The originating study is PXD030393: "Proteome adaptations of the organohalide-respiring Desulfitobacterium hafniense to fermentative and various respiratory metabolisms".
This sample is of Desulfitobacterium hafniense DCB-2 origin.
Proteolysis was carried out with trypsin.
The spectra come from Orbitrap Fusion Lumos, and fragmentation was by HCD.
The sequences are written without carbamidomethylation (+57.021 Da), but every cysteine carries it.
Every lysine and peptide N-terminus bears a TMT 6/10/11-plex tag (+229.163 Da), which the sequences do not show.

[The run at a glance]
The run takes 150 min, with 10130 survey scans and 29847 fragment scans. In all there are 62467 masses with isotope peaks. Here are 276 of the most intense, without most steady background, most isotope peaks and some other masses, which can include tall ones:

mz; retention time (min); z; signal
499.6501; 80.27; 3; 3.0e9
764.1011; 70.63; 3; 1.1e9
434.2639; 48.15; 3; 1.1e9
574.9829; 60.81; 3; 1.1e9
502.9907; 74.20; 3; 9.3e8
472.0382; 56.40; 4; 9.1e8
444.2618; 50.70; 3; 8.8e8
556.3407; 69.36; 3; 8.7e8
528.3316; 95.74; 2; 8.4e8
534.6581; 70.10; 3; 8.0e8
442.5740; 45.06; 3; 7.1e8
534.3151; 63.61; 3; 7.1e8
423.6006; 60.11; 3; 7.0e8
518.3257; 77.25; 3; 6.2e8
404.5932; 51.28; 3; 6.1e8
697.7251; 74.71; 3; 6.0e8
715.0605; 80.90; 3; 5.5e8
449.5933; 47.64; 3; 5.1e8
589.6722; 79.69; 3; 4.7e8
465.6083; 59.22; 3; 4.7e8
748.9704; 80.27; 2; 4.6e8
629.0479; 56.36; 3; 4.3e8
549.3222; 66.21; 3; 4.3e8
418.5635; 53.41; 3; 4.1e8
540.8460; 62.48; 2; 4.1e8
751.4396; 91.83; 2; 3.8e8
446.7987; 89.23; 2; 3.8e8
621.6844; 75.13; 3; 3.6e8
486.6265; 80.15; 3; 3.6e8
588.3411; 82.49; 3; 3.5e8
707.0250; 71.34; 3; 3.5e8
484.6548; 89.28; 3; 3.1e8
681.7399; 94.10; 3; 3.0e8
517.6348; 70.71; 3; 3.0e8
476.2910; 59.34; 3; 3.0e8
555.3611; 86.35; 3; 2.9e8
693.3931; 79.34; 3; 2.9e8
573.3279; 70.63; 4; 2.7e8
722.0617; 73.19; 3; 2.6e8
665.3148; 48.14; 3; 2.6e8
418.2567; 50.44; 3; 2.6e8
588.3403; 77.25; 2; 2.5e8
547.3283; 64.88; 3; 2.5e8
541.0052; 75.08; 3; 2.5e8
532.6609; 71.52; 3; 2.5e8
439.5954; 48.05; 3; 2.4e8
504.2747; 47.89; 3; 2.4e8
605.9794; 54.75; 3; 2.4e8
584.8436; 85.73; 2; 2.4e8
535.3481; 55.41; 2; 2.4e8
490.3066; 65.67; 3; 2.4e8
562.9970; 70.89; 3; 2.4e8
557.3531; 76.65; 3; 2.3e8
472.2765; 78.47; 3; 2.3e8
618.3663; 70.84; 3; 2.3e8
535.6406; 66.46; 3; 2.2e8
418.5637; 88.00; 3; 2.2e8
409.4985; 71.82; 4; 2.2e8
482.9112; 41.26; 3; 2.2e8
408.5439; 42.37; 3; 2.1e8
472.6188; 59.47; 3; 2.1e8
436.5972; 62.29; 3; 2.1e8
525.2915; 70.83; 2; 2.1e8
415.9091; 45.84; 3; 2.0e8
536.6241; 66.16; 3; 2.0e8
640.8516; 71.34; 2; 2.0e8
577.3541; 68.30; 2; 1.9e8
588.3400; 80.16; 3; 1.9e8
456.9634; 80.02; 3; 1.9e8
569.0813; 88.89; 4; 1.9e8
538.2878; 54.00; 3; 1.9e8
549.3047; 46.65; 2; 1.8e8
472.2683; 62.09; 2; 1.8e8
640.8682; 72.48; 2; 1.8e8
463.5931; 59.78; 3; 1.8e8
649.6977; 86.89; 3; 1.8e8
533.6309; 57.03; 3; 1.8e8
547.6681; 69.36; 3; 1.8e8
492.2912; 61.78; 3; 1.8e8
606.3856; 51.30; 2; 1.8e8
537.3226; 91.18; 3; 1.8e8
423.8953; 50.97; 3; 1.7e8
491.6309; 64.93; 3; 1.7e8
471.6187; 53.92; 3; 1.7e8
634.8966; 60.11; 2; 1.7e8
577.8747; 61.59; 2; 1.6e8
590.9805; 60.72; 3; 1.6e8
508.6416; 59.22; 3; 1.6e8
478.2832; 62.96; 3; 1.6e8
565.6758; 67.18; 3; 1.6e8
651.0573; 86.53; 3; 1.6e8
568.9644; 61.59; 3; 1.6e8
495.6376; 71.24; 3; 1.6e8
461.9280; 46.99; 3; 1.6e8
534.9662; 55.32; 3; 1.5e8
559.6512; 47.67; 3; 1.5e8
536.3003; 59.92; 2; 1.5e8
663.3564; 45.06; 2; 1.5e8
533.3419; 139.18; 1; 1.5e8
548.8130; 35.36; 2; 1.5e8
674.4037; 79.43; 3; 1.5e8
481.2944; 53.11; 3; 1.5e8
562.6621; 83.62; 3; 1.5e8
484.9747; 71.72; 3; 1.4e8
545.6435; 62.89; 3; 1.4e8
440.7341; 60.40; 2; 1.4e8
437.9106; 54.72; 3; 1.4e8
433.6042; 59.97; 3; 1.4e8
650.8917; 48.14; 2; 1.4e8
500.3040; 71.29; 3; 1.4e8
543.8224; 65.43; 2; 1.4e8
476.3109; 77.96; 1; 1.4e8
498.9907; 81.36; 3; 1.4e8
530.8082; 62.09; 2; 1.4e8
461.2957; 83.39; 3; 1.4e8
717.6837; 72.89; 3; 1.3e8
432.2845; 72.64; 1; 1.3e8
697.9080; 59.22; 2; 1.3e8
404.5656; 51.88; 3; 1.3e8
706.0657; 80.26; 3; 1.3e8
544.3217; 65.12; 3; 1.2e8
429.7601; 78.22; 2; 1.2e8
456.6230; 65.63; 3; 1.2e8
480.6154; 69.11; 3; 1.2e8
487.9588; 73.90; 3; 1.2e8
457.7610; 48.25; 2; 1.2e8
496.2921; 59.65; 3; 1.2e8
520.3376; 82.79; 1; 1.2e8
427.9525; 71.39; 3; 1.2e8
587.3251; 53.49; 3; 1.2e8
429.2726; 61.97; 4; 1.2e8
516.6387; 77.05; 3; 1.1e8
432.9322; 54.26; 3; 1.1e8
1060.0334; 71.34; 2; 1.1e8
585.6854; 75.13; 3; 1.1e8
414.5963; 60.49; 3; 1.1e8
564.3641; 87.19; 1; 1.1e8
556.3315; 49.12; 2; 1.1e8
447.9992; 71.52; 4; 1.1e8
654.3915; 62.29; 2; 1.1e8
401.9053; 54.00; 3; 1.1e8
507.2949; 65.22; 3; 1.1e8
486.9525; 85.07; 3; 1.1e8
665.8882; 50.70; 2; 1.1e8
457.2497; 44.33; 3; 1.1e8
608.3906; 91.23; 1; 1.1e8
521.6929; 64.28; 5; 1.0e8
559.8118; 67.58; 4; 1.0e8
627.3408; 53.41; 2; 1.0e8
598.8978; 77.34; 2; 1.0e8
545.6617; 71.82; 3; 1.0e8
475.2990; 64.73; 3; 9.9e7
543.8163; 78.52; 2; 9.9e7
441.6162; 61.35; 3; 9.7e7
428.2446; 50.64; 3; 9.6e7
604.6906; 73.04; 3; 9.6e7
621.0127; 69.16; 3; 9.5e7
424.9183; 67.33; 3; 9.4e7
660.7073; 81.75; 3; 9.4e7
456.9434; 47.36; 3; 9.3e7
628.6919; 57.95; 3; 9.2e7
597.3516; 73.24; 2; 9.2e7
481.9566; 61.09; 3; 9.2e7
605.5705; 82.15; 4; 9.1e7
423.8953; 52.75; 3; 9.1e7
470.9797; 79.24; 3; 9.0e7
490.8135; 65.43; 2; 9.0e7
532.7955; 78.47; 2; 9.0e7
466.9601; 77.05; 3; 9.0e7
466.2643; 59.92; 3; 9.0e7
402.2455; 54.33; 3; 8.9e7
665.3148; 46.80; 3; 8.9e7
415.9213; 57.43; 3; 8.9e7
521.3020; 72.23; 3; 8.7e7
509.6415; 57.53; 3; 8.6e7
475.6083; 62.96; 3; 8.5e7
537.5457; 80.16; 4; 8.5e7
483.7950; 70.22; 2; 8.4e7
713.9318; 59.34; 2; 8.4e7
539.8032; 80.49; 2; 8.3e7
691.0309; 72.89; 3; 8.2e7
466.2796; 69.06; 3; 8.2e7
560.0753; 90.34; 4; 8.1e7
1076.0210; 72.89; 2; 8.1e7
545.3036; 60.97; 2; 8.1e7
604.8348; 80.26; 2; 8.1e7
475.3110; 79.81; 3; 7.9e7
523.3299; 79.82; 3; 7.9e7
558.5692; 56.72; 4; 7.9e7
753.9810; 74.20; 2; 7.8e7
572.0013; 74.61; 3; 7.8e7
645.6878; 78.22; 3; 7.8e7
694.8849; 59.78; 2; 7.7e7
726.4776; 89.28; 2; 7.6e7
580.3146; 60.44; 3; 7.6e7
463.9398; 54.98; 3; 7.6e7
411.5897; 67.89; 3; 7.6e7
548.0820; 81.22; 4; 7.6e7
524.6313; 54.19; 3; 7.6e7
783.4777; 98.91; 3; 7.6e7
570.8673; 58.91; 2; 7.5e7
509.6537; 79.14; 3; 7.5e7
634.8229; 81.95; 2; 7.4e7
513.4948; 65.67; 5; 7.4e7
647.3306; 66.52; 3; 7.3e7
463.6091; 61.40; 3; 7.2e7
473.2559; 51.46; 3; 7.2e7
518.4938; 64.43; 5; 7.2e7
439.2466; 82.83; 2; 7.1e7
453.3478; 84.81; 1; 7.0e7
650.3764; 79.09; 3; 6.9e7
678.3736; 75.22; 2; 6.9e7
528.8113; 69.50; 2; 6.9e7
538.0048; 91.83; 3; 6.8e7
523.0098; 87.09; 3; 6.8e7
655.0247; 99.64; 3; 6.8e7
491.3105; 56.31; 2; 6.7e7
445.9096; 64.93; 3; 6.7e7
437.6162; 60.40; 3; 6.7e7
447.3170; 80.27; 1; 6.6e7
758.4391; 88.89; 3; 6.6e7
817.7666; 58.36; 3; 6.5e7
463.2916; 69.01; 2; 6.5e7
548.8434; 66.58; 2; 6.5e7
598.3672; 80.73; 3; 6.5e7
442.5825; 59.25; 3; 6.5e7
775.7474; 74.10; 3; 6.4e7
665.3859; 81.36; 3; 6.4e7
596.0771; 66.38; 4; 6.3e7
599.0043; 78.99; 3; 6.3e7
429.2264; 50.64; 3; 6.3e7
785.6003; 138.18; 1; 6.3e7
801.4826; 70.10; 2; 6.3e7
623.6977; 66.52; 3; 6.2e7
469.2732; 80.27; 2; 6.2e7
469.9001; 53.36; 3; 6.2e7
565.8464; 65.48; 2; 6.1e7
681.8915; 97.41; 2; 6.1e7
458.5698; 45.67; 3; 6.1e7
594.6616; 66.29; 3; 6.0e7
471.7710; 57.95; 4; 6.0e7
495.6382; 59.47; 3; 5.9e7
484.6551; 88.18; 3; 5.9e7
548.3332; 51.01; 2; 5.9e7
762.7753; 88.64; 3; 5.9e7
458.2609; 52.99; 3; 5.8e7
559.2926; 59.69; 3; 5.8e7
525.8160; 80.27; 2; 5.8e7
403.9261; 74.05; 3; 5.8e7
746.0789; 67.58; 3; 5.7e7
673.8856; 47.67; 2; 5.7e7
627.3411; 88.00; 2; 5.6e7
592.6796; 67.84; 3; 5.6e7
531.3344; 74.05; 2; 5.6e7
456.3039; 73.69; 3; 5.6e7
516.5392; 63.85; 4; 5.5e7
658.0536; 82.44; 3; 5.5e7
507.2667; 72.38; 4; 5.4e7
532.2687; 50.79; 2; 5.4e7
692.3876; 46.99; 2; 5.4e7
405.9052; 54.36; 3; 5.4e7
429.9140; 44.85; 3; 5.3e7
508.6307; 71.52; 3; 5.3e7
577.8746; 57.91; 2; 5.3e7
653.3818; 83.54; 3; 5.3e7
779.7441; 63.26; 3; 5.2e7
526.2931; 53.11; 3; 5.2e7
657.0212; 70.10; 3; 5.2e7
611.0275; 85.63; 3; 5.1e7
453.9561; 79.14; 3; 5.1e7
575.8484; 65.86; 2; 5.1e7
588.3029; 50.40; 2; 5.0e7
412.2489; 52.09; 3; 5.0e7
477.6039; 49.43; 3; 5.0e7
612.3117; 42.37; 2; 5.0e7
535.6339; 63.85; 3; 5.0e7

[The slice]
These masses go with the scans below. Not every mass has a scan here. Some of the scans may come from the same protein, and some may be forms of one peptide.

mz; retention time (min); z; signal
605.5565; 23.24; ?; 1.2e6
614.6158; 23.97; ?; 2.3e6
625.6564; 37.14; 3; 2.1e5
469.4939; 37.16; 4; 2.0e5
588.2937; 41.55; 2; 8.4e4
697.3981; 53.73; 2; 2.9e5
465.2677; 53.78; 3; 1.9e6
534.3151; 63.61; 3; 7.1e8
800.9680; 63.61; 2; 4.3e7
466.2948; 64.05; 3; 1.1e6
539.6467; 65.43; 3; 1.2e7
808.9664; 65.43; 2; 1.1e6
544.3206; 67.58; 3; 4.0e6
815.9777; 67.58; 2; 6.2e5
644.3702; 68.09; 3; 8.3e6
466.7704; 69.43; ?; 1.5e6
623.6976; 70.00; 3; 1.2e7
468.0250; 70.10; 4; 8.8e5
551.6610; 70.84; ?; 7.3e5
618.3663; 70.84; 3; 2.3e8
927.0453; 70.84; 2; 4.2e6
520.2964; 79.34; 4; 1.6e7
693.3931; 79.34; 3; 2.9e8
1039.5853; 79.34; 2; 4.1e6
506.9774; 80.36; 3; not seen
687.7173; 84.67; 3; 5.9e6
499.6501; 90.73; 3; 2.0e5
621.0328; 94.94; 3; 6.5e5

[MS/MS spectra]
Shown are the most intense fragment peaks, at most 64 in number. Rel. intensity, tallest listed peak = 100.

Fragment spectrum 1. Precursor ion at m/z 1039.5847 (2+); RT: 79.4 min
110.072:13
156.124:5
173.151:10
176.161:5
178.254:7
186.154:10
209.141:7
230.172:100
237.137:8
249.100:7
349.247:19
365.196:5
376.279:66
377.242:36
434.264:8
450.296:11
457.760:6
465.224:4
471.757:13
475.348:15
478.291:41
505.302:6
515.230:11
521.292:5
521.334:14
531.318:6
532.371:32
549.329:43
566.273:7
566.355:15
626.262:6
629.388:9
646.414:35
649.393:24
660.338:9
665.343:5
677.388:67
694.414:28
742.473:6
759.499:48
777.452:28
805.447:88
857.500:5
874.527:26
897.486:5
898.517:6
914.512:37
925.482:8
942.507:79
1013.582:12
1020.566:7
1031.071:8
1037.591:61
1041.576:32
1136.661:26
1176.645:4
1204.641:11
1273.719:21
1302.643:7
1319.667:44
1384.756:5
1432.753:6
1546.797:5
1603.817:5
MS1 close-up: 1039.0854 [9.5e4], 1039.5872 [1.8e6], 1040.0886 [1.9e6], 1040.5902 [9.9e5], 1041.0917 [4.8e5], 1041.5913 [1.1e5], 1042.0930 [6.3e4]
Peak annotations:
230.172 cleaved tag
805.447 b5
942.507 b6
677.388 b4
376.279 y1
1037.591 y7
759.499 y5
1319.667 b9
549.329 b3
478.291 b2
914.512 a6
377.242 b1
646.414 y4
532.371 y3
1041.576 b7
777.452 a5
874.527 y6
1136.661 y8
649.393 a4
1273.719 y9
349.247 a1
475.348 y2
521.334 a3
110.072 H immonium
1013.582 a7
1204.641 b8
450.296 a2
515.230 HVYD internal
660.338 b9++
629.388 y4-NH3
237.137 HV internal
1031.071 precursor-NH3++
925.482 b6-NH3
209.141 HV-CO internal
1302.643 b9-NH3
1020.566 y7-NH3
1432.753 b10
531.318 b3-H2O
742.473 y5-NH3
1603.817 b12
1546.797 b11
857.500 y6-NH3
521.292 b7++
365.196 QHV internal
1384.756 y10-NH3
465.224 AQQH internal
1176.645 a8
Hits:
1) FTAQQHVYDINGVK (almost certain, 99%)
Protein: [methyl-Co(III) glycine betaine-specific corrinoid protein]--tetrahydrofolate methyltransferase (mtgA, Q24SP6)

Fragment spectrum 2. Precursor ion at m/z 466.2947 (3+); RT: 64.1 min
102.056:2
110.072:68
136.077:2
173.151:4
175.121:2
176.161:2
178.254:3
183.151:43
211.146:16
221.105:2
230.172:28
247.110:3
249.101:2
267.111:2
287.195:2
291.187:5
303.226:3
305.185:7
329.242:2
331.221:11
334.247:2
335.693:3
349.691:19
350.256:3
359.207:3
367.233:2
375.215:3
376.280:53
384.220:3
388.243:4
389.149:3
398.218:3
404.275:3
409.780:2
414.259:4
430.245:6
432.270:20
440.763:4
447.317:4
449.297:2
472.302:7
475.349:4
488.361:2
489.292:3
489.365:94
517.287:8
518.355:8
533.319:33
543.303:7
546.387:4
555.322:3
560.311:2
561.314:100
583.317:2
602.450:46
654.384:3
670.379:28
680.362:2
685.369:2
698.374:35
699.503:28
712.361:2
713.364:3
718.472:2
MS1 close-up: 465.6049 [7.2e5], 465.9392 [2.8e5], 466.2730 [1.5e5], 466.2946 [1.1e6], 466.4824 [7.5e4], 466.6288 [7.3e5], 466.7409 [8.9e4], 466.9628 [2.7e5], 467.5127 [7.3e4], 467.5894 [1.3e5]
Peak annotations:
561.314 b3
489.365 y2
110.072 H immonium
376.280 y1
602.450 y3
183.151 PL-CO internal
698.374 b4
533.319 a3
230.172 cleaved tag
699.503 y4
670.379 a4
432.270 b2
349.691 b4++
211.146 PL internal
331.221 b1
543.303 b3-H2O
414.259 b2-H2O
350.256 y4++
404.275 a2
303.226 a1
398.218 b5++
267.111 EH internal
102.056 E immonium
249.101 EH-H2O internal
680.362 b4-H2O
Hits:
1) TTEHPLLK (almost certain, 99%)
Protein: [methyl-Co(III) glycine betaine-specific corrinoid protein]--tetrahydrofolate methyltransferase (mtgA, Q24SP6)

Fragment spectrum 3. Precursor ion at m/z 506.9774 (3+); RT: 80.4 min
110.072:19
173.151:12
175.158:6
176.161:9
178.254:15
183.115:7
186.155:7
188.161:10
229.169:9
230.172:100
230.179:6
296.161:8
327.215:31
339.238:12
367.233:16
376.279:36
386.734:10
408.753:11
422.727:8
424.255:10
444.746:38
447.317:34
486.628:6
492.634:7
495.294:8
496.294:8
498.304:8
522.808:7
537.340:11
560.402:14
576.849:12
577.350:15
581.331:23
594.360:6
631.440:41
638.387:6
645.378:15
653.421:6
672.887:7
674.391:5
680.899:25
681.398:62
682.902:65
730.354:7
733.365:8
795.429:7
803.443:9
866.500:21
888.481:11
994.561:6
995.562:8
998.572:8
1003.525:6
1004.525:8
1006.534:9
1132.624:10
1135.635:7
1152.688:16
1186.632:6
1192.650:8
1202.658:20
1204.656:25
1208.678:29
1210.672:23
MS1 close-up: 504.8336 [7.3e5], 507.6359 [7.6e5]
Peak annotations:
230.172 cleaved tag
631.440 y4
444.746 b6++
376.279 y1
447.317 y2
110.072 H immonium
367.233 b1
1152.688 y9
577.350 y9++ M+1
560.402 y3
576.849 y9++
339.238 a1
537.340 b3
888.481 b6
424.255 b2
638.387 b4
Hits:
1) HGLTIDALAK with a sodium ion in place of a proton (+21.982 Da); the site is not settled (highly likely, 90%)
Protein: Peptidoglycan-binding LysM (Dhaf_2242, B8FSR2)

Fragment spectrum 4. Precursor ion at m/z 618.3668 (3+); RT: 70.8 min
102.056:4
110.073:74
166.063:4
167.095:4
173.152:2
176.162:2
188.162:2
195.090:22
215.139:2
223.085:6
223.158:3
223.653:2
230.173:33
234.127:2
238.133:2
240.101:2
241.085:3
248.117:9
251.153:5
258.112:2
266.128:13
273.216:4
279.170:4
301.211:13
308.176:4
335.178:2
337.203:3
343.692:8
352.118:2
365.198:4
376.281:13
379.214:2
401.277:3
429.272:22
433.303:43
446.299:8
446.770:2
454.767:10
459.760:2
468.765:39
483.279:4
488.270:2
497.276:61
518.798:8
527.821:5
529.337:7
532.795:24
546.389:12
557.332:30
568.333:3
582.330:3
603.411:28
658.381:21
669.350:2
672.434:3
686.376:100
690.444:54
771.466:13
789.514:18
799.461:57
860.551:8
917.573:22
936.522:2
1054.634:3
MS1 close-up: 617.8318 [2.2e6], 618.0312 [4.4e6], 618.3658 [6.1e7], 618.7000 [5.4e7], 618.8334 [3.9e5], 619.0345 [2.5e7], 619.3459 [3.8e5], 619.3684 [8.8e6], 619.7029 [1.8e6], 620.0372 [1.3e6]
Peak annotations:
686.376 b4
110.073 H immonium
497.276 b7++
799.461 b5
690.444 y5
433.303 y2
468.765 b6++
230.173 cleaved tag
557.332 b3
603.411 y4
532.795 b8++
195.090 HG internal
429.272 b2
917.573 y8
658.381 a4
789.514 y6
771.466 a5
266.128 HGA internal
376.281 y1
301.211 b1
546.389 y3
860.551 y7
529.337 a3
527.821 y9++
251.153 IH internal
308.176 IHG internal
365.198 HGAV internal
167.095 HG-CO internal
273.216 a1
102.056 E immonium
582.330 b9++
1054.634 y9
672.434 y5-H2O
223.158 IH-CO internal
401.277 a2
488.270 b7-H2O++
240.101 QE-H2O internal
459.760 b6-H2O++
258.112 QE internal
936.522 b6
379.214 IHGA internal
669.350 b4-NH3
Hits:
1) AQQEIHGAVSGLGK (almost certain, 99%)
Protein: Phage shock protein A, PspA (Dhaf_3317, B8G2I5)

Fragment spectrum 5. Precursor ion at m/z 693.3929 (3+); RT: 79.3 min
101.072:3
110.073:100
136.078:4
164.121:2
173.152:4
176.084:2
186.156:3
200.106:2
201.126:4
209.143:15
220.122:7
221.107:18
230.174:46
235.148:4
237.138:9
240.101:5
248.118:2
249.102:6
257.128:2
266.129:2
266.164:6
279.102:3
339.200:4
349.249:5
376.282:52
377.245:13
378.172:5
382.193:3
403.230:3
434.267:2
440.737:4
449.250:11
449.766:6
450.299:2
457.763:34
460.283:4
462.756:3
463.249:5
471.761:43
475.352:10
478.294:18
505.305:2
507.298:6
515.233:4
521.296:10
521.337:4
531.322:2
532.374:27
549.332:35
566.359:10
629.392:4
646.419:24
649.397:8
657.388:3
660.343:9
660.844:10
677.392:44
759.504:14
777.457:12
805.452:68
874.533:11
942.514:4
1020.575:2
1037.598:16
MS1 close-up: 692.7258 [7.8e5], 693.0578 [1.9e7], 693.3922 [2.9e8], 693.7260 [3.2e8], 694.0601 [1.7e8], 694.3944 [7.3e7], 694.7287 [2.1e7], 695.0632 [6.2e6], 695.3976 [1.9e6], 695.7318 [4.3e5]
The same neutral mass as scan 1, in a different charge state and at about the same time. Shared peaks include that scan's b9++, y1, y2, y3, y4, y5, y6 and y7.
Peak annotations:
110.073 H immonium
805.452 b5
376.282 y1
230.174 cleaved tag
677.392 b4
471.761 b6++
549.332 b3
532.374 y3
646.419 y4
478.294 b2
1037.598 y7
209.143 HV-CO internal
759.504 y5
377.245 b1
777.457 a5
874.533 y6
521.296 b7++
475.352 y2
660.844 b9++ M+1
237.138 HV internal
660.343 b9++
649.397 a4
463.249 b6-NH3++
349.249 a1
378.172 VYD internal
629.392 y4-NH3
136.078 Y immonium
460.283 b2-H2O
515.233 HVYD internal
942.514 b6
521.337 a3
279.102 YD internal
462.756 b6-H2O++
101.072 Q immonium
1020.575 y7-NH3
266.129 QH internal
200.106 AQ internal
531.322 b3-H2O
450.299 a2
257.128 QQ internal
Hits:
1) FTAQQHVYDINGVK (almost certain, 99%)
Protein: [methyl-Co(III) glycine betaine-specific corrinoid protein]--tetrahydrofolate methyltransferase (mtgA, Q24SP6)

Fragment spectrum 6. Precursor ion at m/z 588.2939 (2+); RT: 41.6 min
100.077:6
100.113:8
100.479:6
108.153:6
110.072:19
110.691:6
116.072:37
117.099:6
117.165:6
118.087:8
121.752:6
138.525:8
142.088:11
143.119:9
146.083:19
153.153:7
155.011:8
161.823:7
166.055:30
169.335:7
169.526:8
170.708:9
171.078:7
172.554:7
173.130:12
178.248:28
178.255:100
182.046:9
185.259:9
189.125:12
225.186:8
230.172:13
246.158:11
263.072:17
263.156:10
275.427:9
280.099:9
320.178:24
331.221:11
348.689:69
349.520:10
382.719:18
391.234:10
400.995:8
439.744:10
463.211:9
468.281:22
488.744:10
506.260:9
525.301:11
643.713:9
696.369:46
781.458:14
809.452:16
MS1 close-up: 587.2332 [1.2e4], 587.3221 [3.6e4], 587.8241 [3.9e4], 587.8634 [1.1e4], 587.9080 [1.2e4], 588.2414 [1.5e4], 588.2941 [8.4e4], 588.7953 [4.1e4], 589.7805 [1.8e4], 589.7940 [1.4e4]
Peak annotations:
348.689 b5++
696.369 b5
166.055 y1
320.178 b4++
468.281 b2
110.072 H immonium
263.072 y2-NH3
809.452 b6
781.458 a6
230.172 cleaved tag
331.221 b1
525.301 b3
439.744 b7-H2O++
280.099 y2
Hits:
1) THGNGLSNM(ox) (almost certain, 99%)
Protein: Type I phosphodiesterase/nucleotide pyrophosphatase (Dhaf_4867, B8G0C6)

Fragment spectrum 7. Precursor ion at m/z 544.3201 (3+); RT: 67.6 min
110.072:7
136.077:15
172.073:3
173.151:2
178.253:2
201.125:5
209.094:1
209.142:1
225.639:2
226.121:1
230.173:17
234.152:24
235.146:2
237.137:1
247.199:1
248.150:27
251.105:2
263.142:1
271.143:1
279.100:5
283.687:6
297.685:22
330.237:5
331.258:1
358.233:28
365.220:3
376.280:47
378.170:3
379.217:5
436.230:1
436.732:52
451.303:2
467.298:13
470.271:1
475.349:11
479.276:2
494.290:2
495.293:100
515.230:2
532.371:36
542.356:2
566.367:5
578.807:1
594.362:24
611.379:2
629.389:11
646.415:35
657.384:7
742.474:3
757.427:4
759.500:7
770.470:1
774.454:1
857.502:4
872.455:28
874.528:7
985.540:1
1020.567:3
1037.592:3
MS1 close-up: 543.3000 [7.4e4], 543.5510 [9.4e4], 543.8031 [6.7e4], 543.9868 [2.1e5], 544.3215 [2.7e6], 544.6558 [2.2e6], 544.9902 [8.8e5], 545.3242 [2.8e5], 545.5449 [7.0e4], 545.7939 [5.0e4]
Against scan 1, the neutral mass is about 447.22 Da lighter. Recurring here: scan 1's y1, y2, y3, y4, y5, y6 and y7. Shifted by that mass, divided by the ion's charge: that scan's b5 to 358.233 (b1 here), b6 to 495.293 (b2 here), b7 to 594.362 (b3 here), b7++ to 297.685 (b3++ here), b8 to 757.427 (b4 here).
Peak annotations:
495.293 b2
436.732 b5++
376.280 y1
532.371 y3
646.415 y4
358.233 b1
872.455 b5
248.150 b2++
594.362 b3
297.685 b3++
230.173 cleaved tag
136.077 Y immonium
467.298 a2
475.349 y2
629.389 y4-NH3
874.528 y6
110.072 H immonium
759.500 y5
566.367 a3
379.217 b4++
279.100 YD internal
330.237 a1
857.502 y6-NH3
757.427 b4
742.474 y5-NH3
378.170 VYD internal
1037.592 y7
1020.567 y7-NH3
172.073 NG internal
235.146 VY-CO internal
515.230 HVYD internal
251.105 YD-CO internal
237.137 HV internal
263.142 VY internal
209.142 HV-CO internal
271.143 NGV internal
985.540 b6
578.807 b8++
Hits:
1) QHVYDINGVK (almost certain, 99%)
Protein: [methyl-Co(III) glycine betaine-specific corrinoid protein]--tetrahydrofolate methyltransferase (mtgA, Q24SP6)

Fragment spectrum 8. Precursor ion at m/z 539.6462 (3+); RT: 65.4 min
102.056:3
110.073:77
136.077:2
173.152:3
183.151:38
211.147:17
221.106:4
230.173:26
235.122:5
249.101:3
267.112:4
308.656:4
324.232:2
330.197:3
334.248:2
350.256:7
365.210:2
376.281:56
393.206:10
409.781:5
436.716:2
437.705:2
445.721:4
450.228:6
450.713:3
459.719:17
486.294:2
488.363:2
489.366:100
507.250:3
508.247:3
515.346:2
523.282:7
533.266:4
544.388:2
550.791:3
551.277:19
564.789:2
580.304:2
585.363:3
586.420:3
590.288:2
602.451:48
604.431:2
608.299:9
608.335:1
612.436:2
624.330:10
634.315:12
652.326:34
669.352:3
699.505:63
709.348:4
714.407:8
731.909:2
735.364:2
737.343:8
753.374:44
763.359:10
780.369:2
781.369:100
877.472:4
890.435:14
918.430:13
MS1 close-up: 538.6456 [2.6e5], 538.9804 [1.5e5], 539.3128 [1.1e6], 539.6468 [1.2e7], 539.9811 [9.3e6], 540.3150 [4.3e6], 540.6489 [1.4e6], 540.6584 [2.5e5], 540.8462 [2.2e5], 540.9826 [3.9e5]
Against scan 2, the neutral mass is about 220.05 Da heavier. Shared peaks include that scan's y1, y2, y3, y4 and y4++. Moved by the same mass, divided by the ion's charge: that scan's b1 to 551.277 (b3 here), b2 to 652.326 (b4 here), b3 to 781.369 (b5 here), b4 to 918.430 (b6 here), b4++ to 459.719 (b6++ here).
Peak annotations:
781.369 b5
489.366 y2
110.073 H immonium
699.505 y4
376.281 y1
602.451 y3
753.374 a5
183.151 PL-CO internal
652.326 b4
230.173 cleaved tag
551.277 b3
211.147 PL internal
459.719 b6++
890.435 a6
918.430 b6
634.315 b4-H2O
624.330 a4
763.359 b5-H2O
393.206 b1
350.256 y4++
523.282 a3
450.228 b2
235.122 HP internal
267.112 EH internal
533.266 b3-H2O
102.056 E immonium
249.101 EH-H2O internal
508.247 b7++
450.713 b6-H2O++
365.210 a1
564.789 b8++
324.232 PLL internal
Hits:
1) M(diox)GTTEHPLLK (highly likely, 90%)
Protein: [methyl-Co(III) glycine betaine-specific corrinoid protein]--tetrahydrofolate methyltransferase (mtgA, Q24SP6)

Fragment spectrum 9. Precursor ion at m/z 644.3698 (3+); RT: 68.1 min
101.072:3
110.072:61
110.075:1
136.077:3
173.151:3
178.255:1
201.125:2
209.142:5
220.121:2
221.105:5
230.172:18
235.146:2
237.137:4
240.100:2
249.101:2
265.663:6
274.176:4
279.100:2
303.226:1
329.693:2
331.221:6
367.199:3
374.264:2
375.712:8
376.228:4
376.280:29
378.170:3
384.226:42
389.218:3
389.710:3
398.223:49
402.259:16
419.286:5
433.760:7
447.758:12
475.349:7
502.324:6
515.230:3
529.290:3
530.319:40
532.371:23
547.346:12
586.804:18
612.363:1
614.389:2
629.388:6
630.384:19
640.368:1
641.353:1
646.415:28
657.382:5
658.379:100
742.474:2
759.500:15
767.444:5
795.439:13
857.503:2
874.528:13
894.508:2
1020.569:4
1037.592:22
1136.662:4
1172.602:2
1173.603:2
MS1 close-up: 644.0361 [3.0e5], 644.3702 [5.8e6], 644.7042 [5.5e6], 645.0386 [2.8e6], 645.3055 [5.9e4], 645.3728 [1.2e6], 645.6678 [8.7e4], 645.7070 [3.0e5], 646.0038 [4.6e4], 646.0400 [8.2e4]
Compared with scan 1, the neutral mass is about 147.07 Da lighter. Shared peaks include scan 1's y1, y2, y3, y4, y5, y6, y7 and y8. Moved by the same mass: scan 1's b2 to 331.221 (b1 here), b3 to 402.259 (b2 here), b4 to 530.319 (b3 here), b5 to 658.379 (b4 here), b6 to 795.439 (b5 here).
Peak annotations:
658.379 b4
110.072 H immonium
398.223 b5++
384.226 INGV internal
530.319 b3
376.280 y1
646.415 y4
532.371 y3
1037.592 y7
630.384 a4
230.172 cleaved tag
586.804 b8++
402.259 b2
759.500 y5
874.528 y6
795.439 b5
447.758 b6++
475.349 y2
502.324 a3
331.221 b1
629.388 y4-NH3
209.142 HV-CO internal
767.444 a5
1136.662 y8
237.137 HV internal
1020.569 y7-NH3
389.710 b5-NH3++
101.072 Q immonium
136.077 Y immonium
515.230 HVYD internal
389.218 b5-H2O++
378.170 VYD internal
529.290 b7++
857.503 y6-NH3
894.508 b6
742.474 y5-NH3
279.100 YD internal
374.264 a2
1173.603 b8 M+1
1172.602 b8
303.226 a1
640.368 b4-H2O
641.353 b4-NH3
Hits:
1) TAQQHVYDINGVK (almost certain, 99%)
Protein: [methyl-Co(III) glycine betaine-specific corrinoid protein]--tetrahydrofolate methyltransferase (mtgA, Q24SP6)

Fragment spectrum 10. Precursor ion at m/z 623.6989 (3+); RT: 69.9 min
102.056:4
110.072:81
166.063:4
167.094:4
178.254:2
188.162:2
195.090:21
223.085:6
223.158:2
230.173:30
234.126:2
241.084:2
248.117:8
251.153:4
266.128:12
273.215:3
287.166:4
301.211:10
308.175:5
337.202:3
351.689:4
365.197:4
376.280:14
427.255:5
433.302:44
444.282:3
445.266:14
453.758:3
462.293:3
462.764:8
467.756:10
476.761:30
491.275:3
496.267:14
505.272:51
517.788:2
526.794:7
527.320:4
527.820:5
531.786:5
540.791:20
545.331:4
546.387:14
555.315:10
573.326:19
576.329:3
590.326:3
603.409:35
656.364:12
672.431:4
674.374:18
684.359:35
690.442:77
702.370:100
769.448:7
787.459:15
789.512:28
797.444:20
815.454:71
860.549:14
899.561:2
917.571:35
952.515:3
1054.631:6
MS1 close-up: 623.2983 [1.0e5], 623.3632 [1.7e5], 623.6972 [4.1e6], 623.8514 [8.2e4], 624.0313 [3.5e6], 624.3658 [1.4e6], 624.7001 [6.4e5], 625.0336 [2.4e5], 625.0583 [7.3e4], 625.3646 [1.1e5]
Peak annotations: none made
Hits: unknown

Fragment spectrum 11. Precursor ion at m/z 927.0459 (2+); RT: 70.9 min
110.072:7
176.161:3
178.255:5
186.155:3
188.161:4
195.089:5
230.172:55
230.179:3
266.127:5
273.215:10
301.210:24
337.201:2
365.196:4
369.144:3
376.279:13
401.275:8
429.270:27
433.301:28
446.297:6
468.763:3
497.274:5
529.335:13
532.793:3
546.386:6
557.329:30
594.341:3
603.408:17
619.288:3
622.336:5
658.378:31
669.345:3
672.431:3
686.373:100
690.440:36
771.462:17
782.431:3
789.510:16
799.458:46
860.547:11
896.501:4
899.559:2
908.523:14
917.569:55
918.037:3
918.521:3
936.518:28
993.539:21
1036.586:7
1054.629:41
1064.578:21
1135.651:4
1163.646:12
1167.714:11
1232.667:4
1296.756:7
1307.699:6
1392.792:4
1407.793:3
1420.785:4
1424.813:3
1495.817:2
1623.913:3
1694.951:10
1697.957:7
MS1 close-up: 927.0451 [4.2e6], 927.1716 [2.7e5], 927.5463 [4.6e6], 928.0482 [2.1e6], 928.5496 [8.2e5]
Same neutral mass as scan 4, at another charge and at about the same time. The peaks in common include scan 4's y2, y3, y4, y5, y6, y7, y8 and y9.
Peak annotations:
686.373 b4
917.569 y8
230.172 cleaved tag
799.458 b5
1054.629 y9
690.440 y5
658.378 a4
557.329 b3
936.518 b6
433.301 y2
429.270 b2
301.210 b1
1064.578 b8
993.539 b7
603.408 y4
771.462 a5
789.510 y6
908.523 a6
376.279 y1
529.335 a3
1163.646 b9
860.547 y7
1167.714 y10
273.215 a1
401.275 a2
1036.586 a8
1296.756 y11
110.072 H immonium
546.386 y3
1307.699 b11
266.127 HGA internal
497.274 b7++
195.089 HG internal
1392.792 a12
1232.667 b10-H2O
1135.651 a9
1420.785 b12
365.196 HGAV internal
532.793 b8++
669.345 b4-NH3
918.037 precursor-H2O++
918.521 precursor-NH3++
672.431 y5-H2O
1407.793 y12-NH3
1424.813 y12
782.431 b5-NH3
899.559 y8-H2O
Hits:
1) AQQEIHGAVSGLGK (almost certain, 99%)
Protein: Phage shock protein A, PspA (Dhaf_3317, B8G2I5)

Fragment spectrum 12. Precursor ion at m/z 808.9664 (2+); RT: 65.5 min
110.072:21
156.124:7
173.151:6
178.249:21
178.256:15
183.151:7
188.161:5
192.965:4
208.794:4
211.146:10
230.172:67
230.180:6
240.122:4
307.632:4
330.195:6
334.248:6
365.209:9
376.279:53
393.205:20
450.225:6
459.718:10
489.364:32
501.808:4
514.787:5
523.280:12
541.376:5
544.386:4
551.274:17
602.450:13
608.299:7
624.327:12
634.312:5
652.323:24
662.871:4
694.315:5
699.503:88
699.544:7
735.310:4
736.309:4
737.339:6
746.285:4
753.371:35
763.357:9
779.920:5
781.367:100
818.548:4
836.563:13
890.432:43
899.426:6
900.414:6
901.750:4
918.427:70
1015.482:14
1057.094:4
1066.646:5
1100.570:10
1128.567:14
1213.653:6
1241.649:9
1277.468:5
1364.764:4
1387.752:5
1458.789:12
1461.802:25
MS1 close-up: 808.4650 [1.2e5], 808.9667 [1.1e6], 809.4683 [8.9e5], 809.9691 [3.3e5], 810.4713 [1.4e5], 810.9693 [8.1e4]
The same neutral mass as scan 8, in a different charge state and at about the same time. The peaks in common include that scan's b4, b5, b6, b6++, y1, y2, y3 and y4.
Peak annotations:
781.367 b5
699.503 y4
918.427 b6
230.172 cleaved tag
376.279 y1
890.432 a6
753.371 a5
489.364 y2
652.323 b4
110.072 H immonium
393.205 b1
551.274 b3
1015.482 b7
1128.567 b8
836.563 y5
602.450 y3
523.280 a3
624.327 a4
459.718 b6++
1100.570 a8
211.146 PL internal
365.209 a1
763.357 b5-H2O
1241.649 b9
183.151 PL-CO internal
450.225 b2
900.414 b6-H2O
1213.653 a9
1066.646 y7
634.312 b4-H2O
Hits:
1) M(diox)GTTEHPLLK (highly likely, 90%)
Protein: [methyl-Co(III) glycine betaine-specific corrinoid protein]--tetrahydrofolate methyltransferase (mtgA, Q24SP6)

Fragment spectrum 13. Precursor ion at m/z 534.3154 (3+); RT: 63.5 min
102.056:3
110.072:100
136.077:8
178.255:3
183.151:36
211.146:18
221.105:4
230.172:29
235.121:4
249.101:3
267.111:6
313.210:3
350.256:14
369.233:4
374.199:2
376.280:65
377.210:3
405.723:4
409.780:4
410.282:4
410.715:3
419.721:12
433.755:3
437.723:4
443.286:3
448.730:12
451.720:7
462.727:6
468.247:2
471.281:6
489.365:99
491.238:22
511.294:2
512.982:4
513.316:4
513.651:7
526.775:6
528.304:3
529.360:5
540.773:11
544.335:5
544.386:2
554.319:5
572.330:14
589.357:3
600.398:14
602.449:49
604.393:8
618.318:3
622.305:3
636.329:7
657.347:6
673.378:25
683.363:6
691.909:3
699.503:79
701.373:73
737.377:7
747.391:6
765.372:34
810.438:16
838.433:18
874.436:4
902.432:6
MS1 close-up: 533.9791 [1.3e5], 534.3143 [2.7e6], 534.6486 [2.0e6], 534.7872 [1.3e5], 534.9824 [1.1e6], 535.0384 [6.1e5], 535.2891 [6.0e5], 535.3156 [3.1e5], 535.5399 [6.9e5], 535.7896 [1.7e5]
Compared with scan 8, the neutral mass is about 15.99 Da lighter. Shared peaks include that scan's y1, y2, y3, y4 and y4++. Shifted by that mass, divided by the ion's charge: that scan's b1 to 377.210, b4 to 636.329, b5 to 765.372, b6 to 902.432, b6++ to 451.720.
Peak annotations:
110.072 H immonium
489.365 y2
699.503 y4
701.373 b5-CH4SO
376.280 y1
602.449 y3
183.151 PL-CO internal
765.372 b5
230.172 cleaved tag
491.238 b7-H2O++
211.146 PL internal
838.433 b6-CH4SO
350.256 y4++
572.330 b4-CH4SO
636.329 b4
513.651 precursor-CH4SO+++ M+2
737.377 a5
451.720 b6++
471.281 b3-CH4SO
902.432 b6
267.111 EH internal
235.121 HP internal
874.436 a6
513.316 precursor-CH4SO+++ M+1
512.982 precursor-CH4SO+++
102.056 E immonium
249.101 EH-H2O internal
377.210 b1
618.318 b4-H2O
Hits:
1) M(ox)GTTEHPLLK (almost certain, 99%)
Protein: [methyl-Co(III) glycine betaine-specific corrinoid protein]--tetrahydrofolate methyltransferase (mtgA, Q24SP6)

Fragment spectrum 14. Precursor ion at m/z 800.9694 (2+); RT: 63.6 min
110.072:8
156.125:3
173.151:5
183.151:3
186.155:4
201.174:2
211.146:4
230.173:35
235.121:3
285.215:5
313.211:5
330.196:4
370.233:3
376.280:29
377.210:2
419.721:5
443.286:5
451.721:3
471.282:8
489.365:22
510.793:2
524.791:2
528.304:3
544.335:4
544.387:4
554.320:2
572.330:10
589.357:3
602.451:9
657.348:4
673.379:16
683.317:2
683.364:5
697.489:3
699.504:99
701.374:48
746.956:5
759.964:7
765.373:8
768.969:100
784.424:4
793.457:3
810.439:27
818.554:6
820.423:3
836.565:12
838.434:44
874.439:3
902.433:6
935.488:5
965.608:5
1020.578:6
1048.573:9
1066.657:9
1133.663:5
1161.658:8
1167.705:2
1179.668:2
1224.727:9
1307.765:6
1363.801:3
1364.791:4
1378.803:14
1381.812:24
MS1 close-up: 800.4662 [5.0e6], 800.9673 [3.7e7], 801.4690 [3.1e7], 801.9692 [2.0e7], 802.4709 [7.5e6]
The same neutral mass as scan 13, in a different charge state and at about the same time. Recurring here: scan 13's b1, b5, b6, b6++, y1, y2, y3 and y4.
Peak annotations:
768.969 precursor-CH4SO++
699.504 y4
701.374 b5-CH4SO
838.434 b6-CH4SO
230.173 cleaved tag
376.280 y1
489.365 y2
836.565 y5
572.330 b4-CH4SO
602.451 y3
1048.573 b8-CH4SO
1224.727 y9
1066.657 y7
1161.658 b9-CH4SO
765.373 b5
110.072 H immonium
471.282 b3-CH4SO
902.433 b6
965.608 y6
935.488 b7-CH4SO
370.233 b2-CH4SO
874.439 a6
451.721 b6++
377.210 b1
1167.705 y8
Hits:
1) M(ox)GTTEHPLLK (almost certain, 99%)
Protein: [methyl-Co(III) glycine betaine-specific corrinoid protein]--tetrahydrofolate methyltransferase (mtgA, Q24SP6)

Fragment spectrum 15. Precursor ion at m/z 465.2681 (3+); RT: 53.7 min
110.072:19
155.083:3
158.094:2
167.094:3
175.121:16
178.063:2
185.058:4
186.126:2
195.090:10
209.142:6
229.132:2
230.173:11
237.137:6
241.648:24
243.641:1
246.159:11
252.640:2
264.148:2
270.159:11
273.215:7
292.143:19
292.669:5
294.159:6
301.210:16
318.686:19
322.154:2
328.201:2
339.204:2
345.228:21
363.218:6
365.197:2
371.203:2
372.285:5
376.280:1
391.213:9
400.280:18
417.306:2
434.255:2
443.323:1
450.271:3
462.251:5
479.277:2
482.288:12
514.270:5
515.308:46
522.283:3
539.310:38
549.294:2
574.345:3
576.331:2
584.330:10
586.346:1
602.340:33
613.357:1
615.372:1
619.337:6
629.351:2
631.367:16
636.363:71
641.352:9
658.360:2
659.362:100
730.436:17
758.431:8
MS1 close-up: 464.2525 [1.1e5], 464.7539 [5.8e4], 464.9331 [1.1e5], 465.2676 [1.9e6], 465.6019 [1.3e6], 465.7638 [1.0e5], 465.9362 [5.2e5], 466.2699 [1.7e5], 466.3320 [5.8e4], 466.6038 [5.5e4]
Peak annotations:
659.362 b5
636.363 y6
515.308 b3
539.310 y5
602.340 b4
241.648 y4++
345.228 y3
110.072 H immonium
318.686 y6++
292.143 PGH internal
400.280 b2
730.436 a6
175.121 y1
631.367 a5
301.210 b1
482.288 y4
270.159 y5++
246.159 y2
230.173 cleaved tag
195.090 GH internal
584.330 b4-H2O
641.352 b5-H2O
391.213 VPGH internal
758.431 b6
273.215 a1
294.159 GHV internal
237.137 HV internal
619.337 y6-NH3
209.142 HV-CO internal
462.251 PGHVA internal
372.285 a2
574.345 a4
155.083 PG internal
522.283 y5-NH3
167.094 GH-CO internal
229.132 y2-NH3
365.197 y11+++
158.094 y1-NH3
328.201 y3-NH3
Hits:
1) AVDSGVPGHVAR (almost certain, 99%)
Protein: Acyl-CoA dehydrogenase domain protein (Dhaf_3456, B8FQ13)

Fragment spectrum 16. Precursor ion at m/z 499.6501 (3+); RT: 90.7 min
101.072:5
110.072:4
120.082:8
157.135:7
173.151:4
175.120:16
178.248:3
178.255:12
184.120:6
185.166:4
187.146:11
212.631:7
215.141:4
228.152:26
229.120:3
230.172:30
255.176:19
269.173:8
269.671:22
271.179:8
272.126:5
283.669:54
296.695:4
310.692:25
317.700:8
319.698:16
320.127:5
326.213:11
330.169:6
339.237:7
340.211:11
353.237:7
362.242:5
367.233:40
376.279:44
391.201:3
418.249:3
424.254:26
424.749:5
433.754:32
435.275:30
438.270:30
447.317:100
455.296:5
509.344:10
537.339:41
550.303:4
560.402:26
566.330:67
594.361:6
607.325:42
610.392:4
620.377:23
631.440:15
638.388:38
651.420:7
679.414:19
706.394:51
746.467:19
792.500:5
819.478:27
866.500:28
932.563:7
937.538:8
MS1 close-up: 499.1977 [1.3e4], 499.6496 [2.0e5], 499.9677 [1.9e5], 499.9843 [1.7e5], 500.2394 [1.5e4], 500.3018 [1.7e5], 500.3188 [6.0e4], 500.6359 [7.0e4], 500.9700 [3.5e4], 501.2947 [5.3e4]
Compared with scan 3, this peptide measures about 21.98 Da lighter. Shared peaks include that scan's b1, b2, b3, b4, y1, y2, y3 and y4. Moved by the same mass, divided by the ion's charge: that scan's b6 to 866.500, b6++ to 433.754.
Peak annotations:
447.317 y2
376.279 y1
537.339 b3
367.233 b1
638.388 b4
433.754 b6++
230.172 cleaved tag
866.500 b6
424.254 b2
560.402 y3
310.692 b4-H2O++
620.377 b4-H2O
746.467 y5
319.698 b4++
631.440 y4
187.146 LT-CO internal
509.344 a3
937.538 b7
269.173 b3++
339.237 a1
212.631 b2++
330.169 TID internal
184.120 b1++
424.749 b6-H2O++
215.141 LT internal
610.392 a4
110.072 H immonium
229.120 ID internal
Hits:
1) HGLTIDALAK (almost certain, 99%)
Protein: Peptidoglycan-binding LysM (Dhaf_2242, B8FSR2)
Probable second peptide in the scan: HAQILVGDFLR (3+), giving y1 175.120, y3 435.275, b2 438.270, y4 550.303, b3 566.330, y5 607.325, b4 679.414, y6 706.394, b5 792.500, y7 819.478, y8 932.563

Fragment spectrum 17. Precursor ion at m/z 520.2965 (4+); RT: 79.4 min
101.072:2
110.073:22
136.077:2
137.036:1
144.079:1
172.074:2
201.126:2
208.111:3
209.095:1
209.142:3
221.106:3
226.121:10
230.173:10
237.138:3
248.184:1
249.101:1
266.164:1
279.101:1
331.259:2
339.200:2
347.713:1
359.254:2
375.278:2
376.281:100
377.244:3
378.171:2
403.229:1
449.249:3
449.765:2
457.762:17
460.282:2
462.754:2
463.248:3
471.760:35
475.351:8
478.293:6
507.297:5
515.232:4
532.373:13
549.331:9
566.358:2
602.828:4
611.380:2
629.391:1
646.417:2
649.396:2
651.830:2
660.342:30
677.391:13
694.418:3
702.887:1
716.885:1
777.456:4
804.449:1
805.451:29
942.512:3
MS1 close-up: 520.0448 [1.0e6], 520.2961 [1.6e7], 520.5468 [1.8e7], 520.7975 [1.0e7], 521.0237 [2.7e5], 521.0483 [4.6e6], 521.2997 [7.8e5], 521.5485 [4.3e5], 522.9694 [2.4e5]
The same neutral mass as scan 5, in a different charge state and at about the same time. Recurring here: scan 5's b5, b6, b6++, b9++, y1, y2, y3 and y4.
Peak annotations:
376.281 y1
471.760 b6++
660.342 b9++
805.451 b5
110.073 H immonium
677.391 b4
532.373 y3
230.173 cleaved tag
549.331 b3
475.351 y2
478.293 b2
602.828 b8++
515.232 HVYD internal
777.456 a5
377.244 b1
463.248 b6-NH3++
237.138 HV internal
209.142 HV-CO internal
942.512 b6
646.417 y4
172.074 NG internal
651.830 b9-NH3++
359.254 y1-NH3
136.077 Y immonium
649.396 a4
101.072 Q immonium
462.754 b6-H2O++
378.171 VYD internal
460.282 b2-H2O
629.391 y4-NH3
716.885 b10++
279.101 YD internal
144.079 NG-CO internal
Hits:
1) FTAQQHVYDINGVK (almost certain, 99%)
Protein: [methyl-Co(III) glycine betaine-specific corrinoid protein]--tetrahydrofolate methyltransferase (mtgA, Q24SP6)

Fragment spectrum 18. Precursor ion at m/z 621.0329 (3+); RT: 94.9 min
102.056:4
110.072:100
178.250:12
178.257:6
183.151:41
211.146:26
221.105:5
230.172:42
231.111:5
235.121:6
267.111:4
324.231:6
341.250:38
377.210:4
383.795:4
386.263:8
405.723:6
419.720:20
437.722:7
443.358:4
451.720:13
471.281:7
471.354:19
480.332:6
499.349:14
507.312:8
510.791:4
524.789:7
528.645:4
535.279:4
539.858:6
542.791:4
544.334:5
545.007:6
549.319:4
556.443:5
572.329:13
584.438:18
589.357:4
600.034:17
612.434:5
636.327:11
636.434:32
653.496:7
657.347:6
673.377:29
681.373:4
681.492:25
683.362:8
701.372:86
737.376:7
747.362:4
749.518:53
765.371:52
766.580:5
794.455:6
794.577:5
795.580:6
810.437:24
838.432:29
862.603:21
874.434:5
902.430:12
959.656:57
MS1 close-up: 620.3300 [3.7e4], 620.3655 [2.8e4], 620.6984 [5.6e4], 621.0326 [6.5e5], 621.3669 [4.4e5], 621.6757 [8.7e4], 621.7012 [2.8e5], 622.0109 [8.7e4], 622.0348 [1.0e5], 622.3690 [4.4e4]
Against scan 13, the neutral mass is about 260.15 Da heavier. Shared peaks include scan 13's b1, b4, b5, b6 and b6++. Moved by the same mass, divided by the ion's charge: that scan's y1 to 636.434 (y3 here), y2 to 749.518 (y4 here), y3 to 862.603 (y5 here), y4 to 959.656 (y6 here), y4++ to 480.332 (y6++ here).
Peak annotations:
110.072 H immonium
701.372 b5-CH4SO
959.656 y6
749.518 y4
765.371 b5
230.172 cleaved tag
636.434 y3
838.432 b6-CH4SO
681.492 PLLK internal
862.603 y5
584.438 LLK internal
451.720 b6++
572.329 b4-CH4SO
902.430 b6
636.327 b4
737.376 a5
471.281 b3-CH4SO
480.332 y6++
324.231 PLL internal
874.434 a6
794.577 PLLKI internal
102.056 E immonium
535.279 b3
377.210 b1
747.362 b5-H2O
Hits:
1) M(ox)GTTEHPLLKIF (almost certain, 99%)
Protein: [methyl-Co(III) glycine betaine-specific corrinoid protein]--tetrahydrofolate methyltransferase (mtgA, Q24SP6)

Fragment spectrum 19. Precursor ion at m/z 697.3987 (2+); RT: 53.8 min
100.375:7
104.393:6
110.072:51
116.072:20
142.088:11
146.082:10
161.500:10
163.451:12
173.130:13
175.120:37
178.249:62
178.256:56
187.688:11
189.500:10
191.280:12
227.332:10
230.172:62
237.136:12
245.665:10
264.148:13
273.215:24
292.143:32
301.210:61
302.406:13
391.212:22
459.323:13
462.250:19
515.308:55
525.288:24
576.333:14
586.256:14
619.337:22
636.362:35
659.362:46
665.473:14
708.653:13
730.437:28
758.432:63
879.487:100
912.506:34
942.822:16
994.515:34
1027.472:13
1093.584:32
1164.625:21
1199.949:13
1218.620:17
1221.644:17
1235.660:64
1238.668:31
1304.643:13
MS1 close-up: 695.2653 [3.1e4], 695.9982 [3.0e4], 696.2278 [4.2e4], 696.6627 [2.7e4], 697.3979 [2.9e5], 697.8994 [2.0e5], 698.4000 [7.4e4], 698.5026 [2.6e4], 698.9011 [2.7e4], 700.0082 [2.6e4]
The same neutral mass as scan 15, at another charge and at about the same time. Shared peaks include scan 15's b1, b3, b5, b6, y1 and y6.
Peak annotations:
879.487 y9
758.432 b6
230.172 cleaved tag
301.210 b1
515.308 b3
110.072 H immonium
659.362 b5
175.120 y1
636.362 y6
994.515 y10
912.506 b8
292.143 PGH internal
1093.584 y11
730.437 a6
525.288 b9++
273.215 a1
391.212 VPGH internal
619.337 y6-NH3
462.250 PGHVA internal
237.136 HV internal
Hits:
1) AVDSGVPGHVAR (almost certain, 99%)
Protein: Acyl-CoA dehydrogenase domain protein (Dhaf_3456, B8FQ13)

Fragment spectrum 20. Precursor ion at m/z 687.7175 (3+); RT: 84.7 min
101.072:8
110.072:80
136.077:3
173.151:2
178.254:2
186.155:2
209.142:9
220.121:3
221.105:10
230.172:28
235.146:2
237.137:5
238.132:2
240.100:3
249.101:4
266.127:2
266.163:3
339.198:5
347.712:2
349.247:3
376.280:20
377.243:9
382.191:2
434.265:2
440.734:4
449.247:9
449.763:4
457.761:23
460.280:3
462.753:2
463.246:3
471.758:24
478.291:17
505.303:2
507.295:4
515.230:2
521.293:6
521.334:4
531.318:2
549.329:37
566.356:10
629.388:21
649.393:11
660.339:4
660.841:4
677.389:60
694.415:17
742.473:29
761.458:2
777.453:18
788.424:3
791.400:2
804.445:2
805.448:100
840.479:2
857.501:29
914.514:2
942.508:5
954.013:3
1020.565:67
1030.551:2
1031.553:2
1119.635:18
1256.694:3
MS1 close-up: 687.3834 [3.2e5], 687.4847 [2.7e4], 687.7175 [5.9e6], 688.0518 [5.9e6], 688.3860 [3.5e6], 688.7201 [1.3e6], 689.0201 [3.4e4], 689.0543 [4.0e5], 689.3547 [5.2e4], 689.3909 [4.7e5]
Compared with scan 1, this peptide measures about 17.02 Da lighter. Recurring here: that scan's b2, b3, b4, b5, b6, b7++, b9++ and y1. Shifted by that mass: scan 1's y4 to 629.388, y5 to 742.473, y6 to 857.501, y7 to 1020.565, y8 to 1119.635.
Peak annotations:
805.448 b5
110.072 H immonium
1020.565 y7
677.389 b4
549.329 b3
857.501 y6
742.473 y5
230.172 cleaved tag
471.758 b6++
629.388 y4
376.280 y1
1119.635 y8
777.453 a5
478.291 b2
649.393 a4
209.142 HV-CO internal
377.243 b1
101.072 Q immonium
521.293 b7++
942.508 b6
237.137 HV internal
521.334 a3
660.841 b9++ M+1
660.339 b9++
788.424 b5-NH3
463.246 b6-NH3++
349.247 a1
460.280 b2-H2O
136.077 Y immonium
1256.694 y9
914.514 a6
531.318 b3-H2O
238.132 QH-CO internal
462.753 b6-H2O++
515.230 HVYD internal
266.127 QH internal
840.479 y6-NH3
Hits:
1) FTAQQHVYDIN(-nh3)GVK (more likely than not, 70%)
2) anything else (less likely, 30%)
Protein: [methyl-Co(III) glycine betaine-specific corrinoid protein]--tetrahydrofolate methyltransferase (mtgA, Q24SP6), if the peptide is right

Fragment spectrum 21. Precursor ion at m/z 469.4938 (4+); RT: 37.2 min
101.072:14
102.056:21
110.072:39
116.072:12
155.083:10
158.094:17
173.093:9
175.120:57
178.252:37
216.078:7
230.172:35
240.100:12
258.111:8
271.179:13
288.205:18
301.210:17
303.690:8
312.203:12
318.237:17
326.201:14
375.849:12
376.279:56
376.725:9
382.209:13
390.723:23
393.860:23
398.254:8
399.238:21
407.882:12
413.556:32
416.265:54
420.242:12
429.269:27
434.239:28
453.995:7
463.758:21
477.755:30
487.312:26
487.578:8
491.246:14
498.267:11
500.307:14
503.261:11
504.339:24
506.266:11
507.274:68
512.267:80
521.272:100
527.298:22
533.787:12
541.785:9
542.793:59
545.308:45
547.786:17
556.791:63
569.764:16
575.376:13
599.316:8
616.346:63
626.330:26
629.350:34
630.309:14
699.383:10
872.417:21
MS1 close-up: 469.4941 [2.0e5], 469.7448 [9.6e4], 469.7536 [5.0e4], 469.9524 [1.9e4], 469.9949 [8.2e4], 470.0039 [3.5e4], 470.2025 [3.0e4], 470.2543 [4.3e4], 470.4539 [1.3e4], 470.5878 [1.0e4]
Peak annotations:
521.272 b7++
512.267 b7-H2O++
616.346 y5
556.791 b8++
175.120 y1
416.265 y3
545.308 y4
110.072 H immonium
230.172 cleaved tag
477.755 b6++
434.239 b5++
390.723 b4++
527.298 y4-H2O
102.056 E immonium
399.238 y3-NH3
288.205 y2
158.094 y1-NH3
547.786 b8-H2O++
326.201 b3++
101.072 Q immonium
630.309 b9++
271.179 y2-NH3
382.209 b4-NH3++
240.100 EQ-H2O internal
699.383 y6-CH4SO
398.254 y3-H2O
258.111 EQ internal
599.316 y5-NH3
Hits:
1) RQHESSSAM(ox)AEQLR (almost certain, 99%)
Protein: Phage shock protein A, PspA (Dhaf_3317, B8G2I5)

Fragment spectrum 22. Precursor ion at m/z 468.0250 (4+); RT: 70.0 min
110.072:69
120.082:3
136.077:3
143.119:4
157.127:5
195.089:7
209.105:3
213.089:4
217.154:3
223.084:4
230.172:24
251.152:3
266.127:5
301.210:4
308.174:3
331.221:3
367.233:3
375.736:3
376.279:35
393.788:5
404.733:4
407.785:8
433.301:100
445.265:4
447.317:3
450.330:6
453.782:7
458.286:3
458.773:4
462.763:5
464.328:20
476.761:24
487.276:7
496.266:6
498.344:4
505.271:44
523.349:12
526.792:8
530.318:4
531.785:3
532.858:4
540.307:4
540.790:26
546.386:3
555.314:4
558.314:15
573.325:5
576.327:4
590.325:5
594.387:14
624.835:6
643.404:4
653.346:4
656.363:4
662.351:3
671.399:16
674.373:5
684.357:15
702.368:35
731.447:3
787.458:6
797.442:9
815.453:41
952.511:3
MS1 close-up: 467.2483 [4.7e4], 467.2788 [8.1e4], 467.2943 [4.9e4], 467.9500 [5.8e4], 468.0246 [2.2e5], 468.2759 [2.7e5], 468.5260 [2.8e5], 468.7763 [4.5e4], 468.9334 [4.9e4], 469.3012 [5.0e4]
Peak annotations: none made
Hits: none found

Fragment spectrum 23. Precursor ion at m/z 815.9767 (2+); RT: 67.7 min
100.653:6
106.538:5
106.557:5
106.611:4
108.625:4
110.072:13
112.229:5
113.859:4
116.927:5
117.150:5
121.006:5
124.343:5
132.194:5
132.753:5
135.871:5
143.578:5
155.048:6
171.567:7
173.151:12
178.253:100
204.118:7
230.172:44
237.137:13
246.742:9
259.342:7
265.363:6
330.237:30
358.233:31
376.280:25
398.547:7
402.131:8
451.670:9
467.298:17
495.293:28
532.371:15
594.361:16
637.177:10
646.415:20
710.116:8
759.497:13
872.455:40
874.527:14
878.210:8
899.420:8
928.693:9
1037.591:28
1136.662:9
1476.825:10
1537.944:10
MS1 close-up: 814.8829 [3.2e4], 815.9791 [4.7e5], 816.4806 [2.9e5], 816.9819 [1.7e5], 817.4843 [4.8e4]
The same neutral mass as scan 7, at another charge and at about the same time. Recurring here: scan 7's b3, b5, y1, y3, y4, y5, y6 and y7.
Peak annotations:
230.172 cleaved tag
872.455 b5
358.233 b1
330.237 a1
1037.591 y7
495.293 b2
376.280 y1
646.415 y4
467.298 a2
594.361 b3
532.371 y3
874.527 y6
237.137 HV internal
759.497 y5
110.072 H immonium
1136.662 y8
Hits:
1) QHVYDINGVK (almost certain, 99%)
Protein: [methyl-Co(III) glycine betaine-specific corrinoid protein]--tetrahydrofolate methyltransferase (mtgA, Q24SP6)

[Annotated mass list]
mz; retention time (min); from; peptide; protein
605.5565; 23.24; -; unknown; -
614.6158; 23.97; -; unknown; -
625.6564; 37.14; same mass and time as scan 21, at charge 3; RQHESSSAM(ox)AEQLR; Phage shock protein A, PspA (B8G2I5)
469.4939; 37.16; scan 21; RQHESSSAM(ox)AEQLR; Phage shock protein A, PspA (B8G2I5)
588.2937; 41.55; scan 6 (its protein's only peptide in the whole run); THGNGLSNM(ox); Type I phosphodiesterase/nucleotide pyrophosphatase (B8G0C6) (rests on one peptide)
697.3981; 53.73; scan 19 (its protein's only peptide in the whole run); AVDSGVPGHVAR; Acyl-CoA dehydrogenase domain protein (B8FQ13) (rests on one peptide)
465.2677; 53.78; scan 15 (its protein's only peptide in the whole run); AVDSGVPGHVAR; Acyl-CoA dehydrogenase domain protein (B8FQ13) (rests on one peptide)
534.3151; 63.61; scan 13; M(ox)GTTEHPLLK; mtgA
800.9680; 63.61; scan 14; M(ox)GTTEHPLLK; mtgA
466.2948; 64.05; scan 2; TTEHPLLK; mtgA
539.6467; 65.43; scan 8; M(diox)GTTEHPLLK; mtgA
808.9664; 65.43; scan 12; M(diox)GTTEHPLLK; mtgA
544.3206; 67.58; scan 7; QHVYDINGVK; mtgA
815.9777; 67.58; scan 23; QHVYDINGVK; mtgA
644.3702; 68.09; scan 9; TAQQHVYDINGVK; mtgA
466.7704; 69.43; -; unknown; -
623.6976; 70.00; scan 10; unknown; -
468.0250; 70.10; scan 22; unknown; -
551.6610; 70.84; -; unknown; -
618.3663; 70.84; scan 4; AQQEIHGAVSGLGK; Phage shock protein A, PspA (B8G2I5)
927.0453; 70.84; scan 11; AQQEIHGAVSGLGK; Phage shock protein A, PspA (B8G2I5)
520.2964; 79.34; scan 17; FTAQQHVYDINGVK; mtgA
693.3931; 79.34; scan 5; FTAQQHVYDINGVK; mtgA
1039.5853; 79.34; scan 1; FTAQQHVYDINGVK; mtgA
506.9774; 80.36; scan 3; HGLTIDALAK and a sodium ion in place of a proton (+21.982 Da), position not fixed by the fragments; Peptidoglycan-binding LysM (B8FSR2)
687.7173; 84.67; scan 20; FTAQQHVYDIN(-nh3)GVK (uncertain); mtgA, if the peptide is right
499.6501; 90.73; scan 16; HGLTIDALAK; Peptidoglycan-binding LysM (B8FSR2)
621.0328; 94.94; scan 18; M(ox)GTTEHPLLKIF; mtgA

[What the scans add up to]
- Scans 1, 2, 5, 7, 8, 9, 12, 13, 14, 17, 18 and 23: 6 peptides of [methyl-Co(III) glycine betaine-specific corrinoid protein]--tetrahydrofolate methyltransferase (mtgA, Q24SP6). These scans cover residues 4-17 and 295-306 of its 306 residues. Scan 20 may belong here too.
- Scans 4, 11 and 21: 2 peptides of Phage shock protein A, PspA (Dhaf_3317, B8G2I5). These scans cover residues 106-119 and 148-161 of its 222 residues.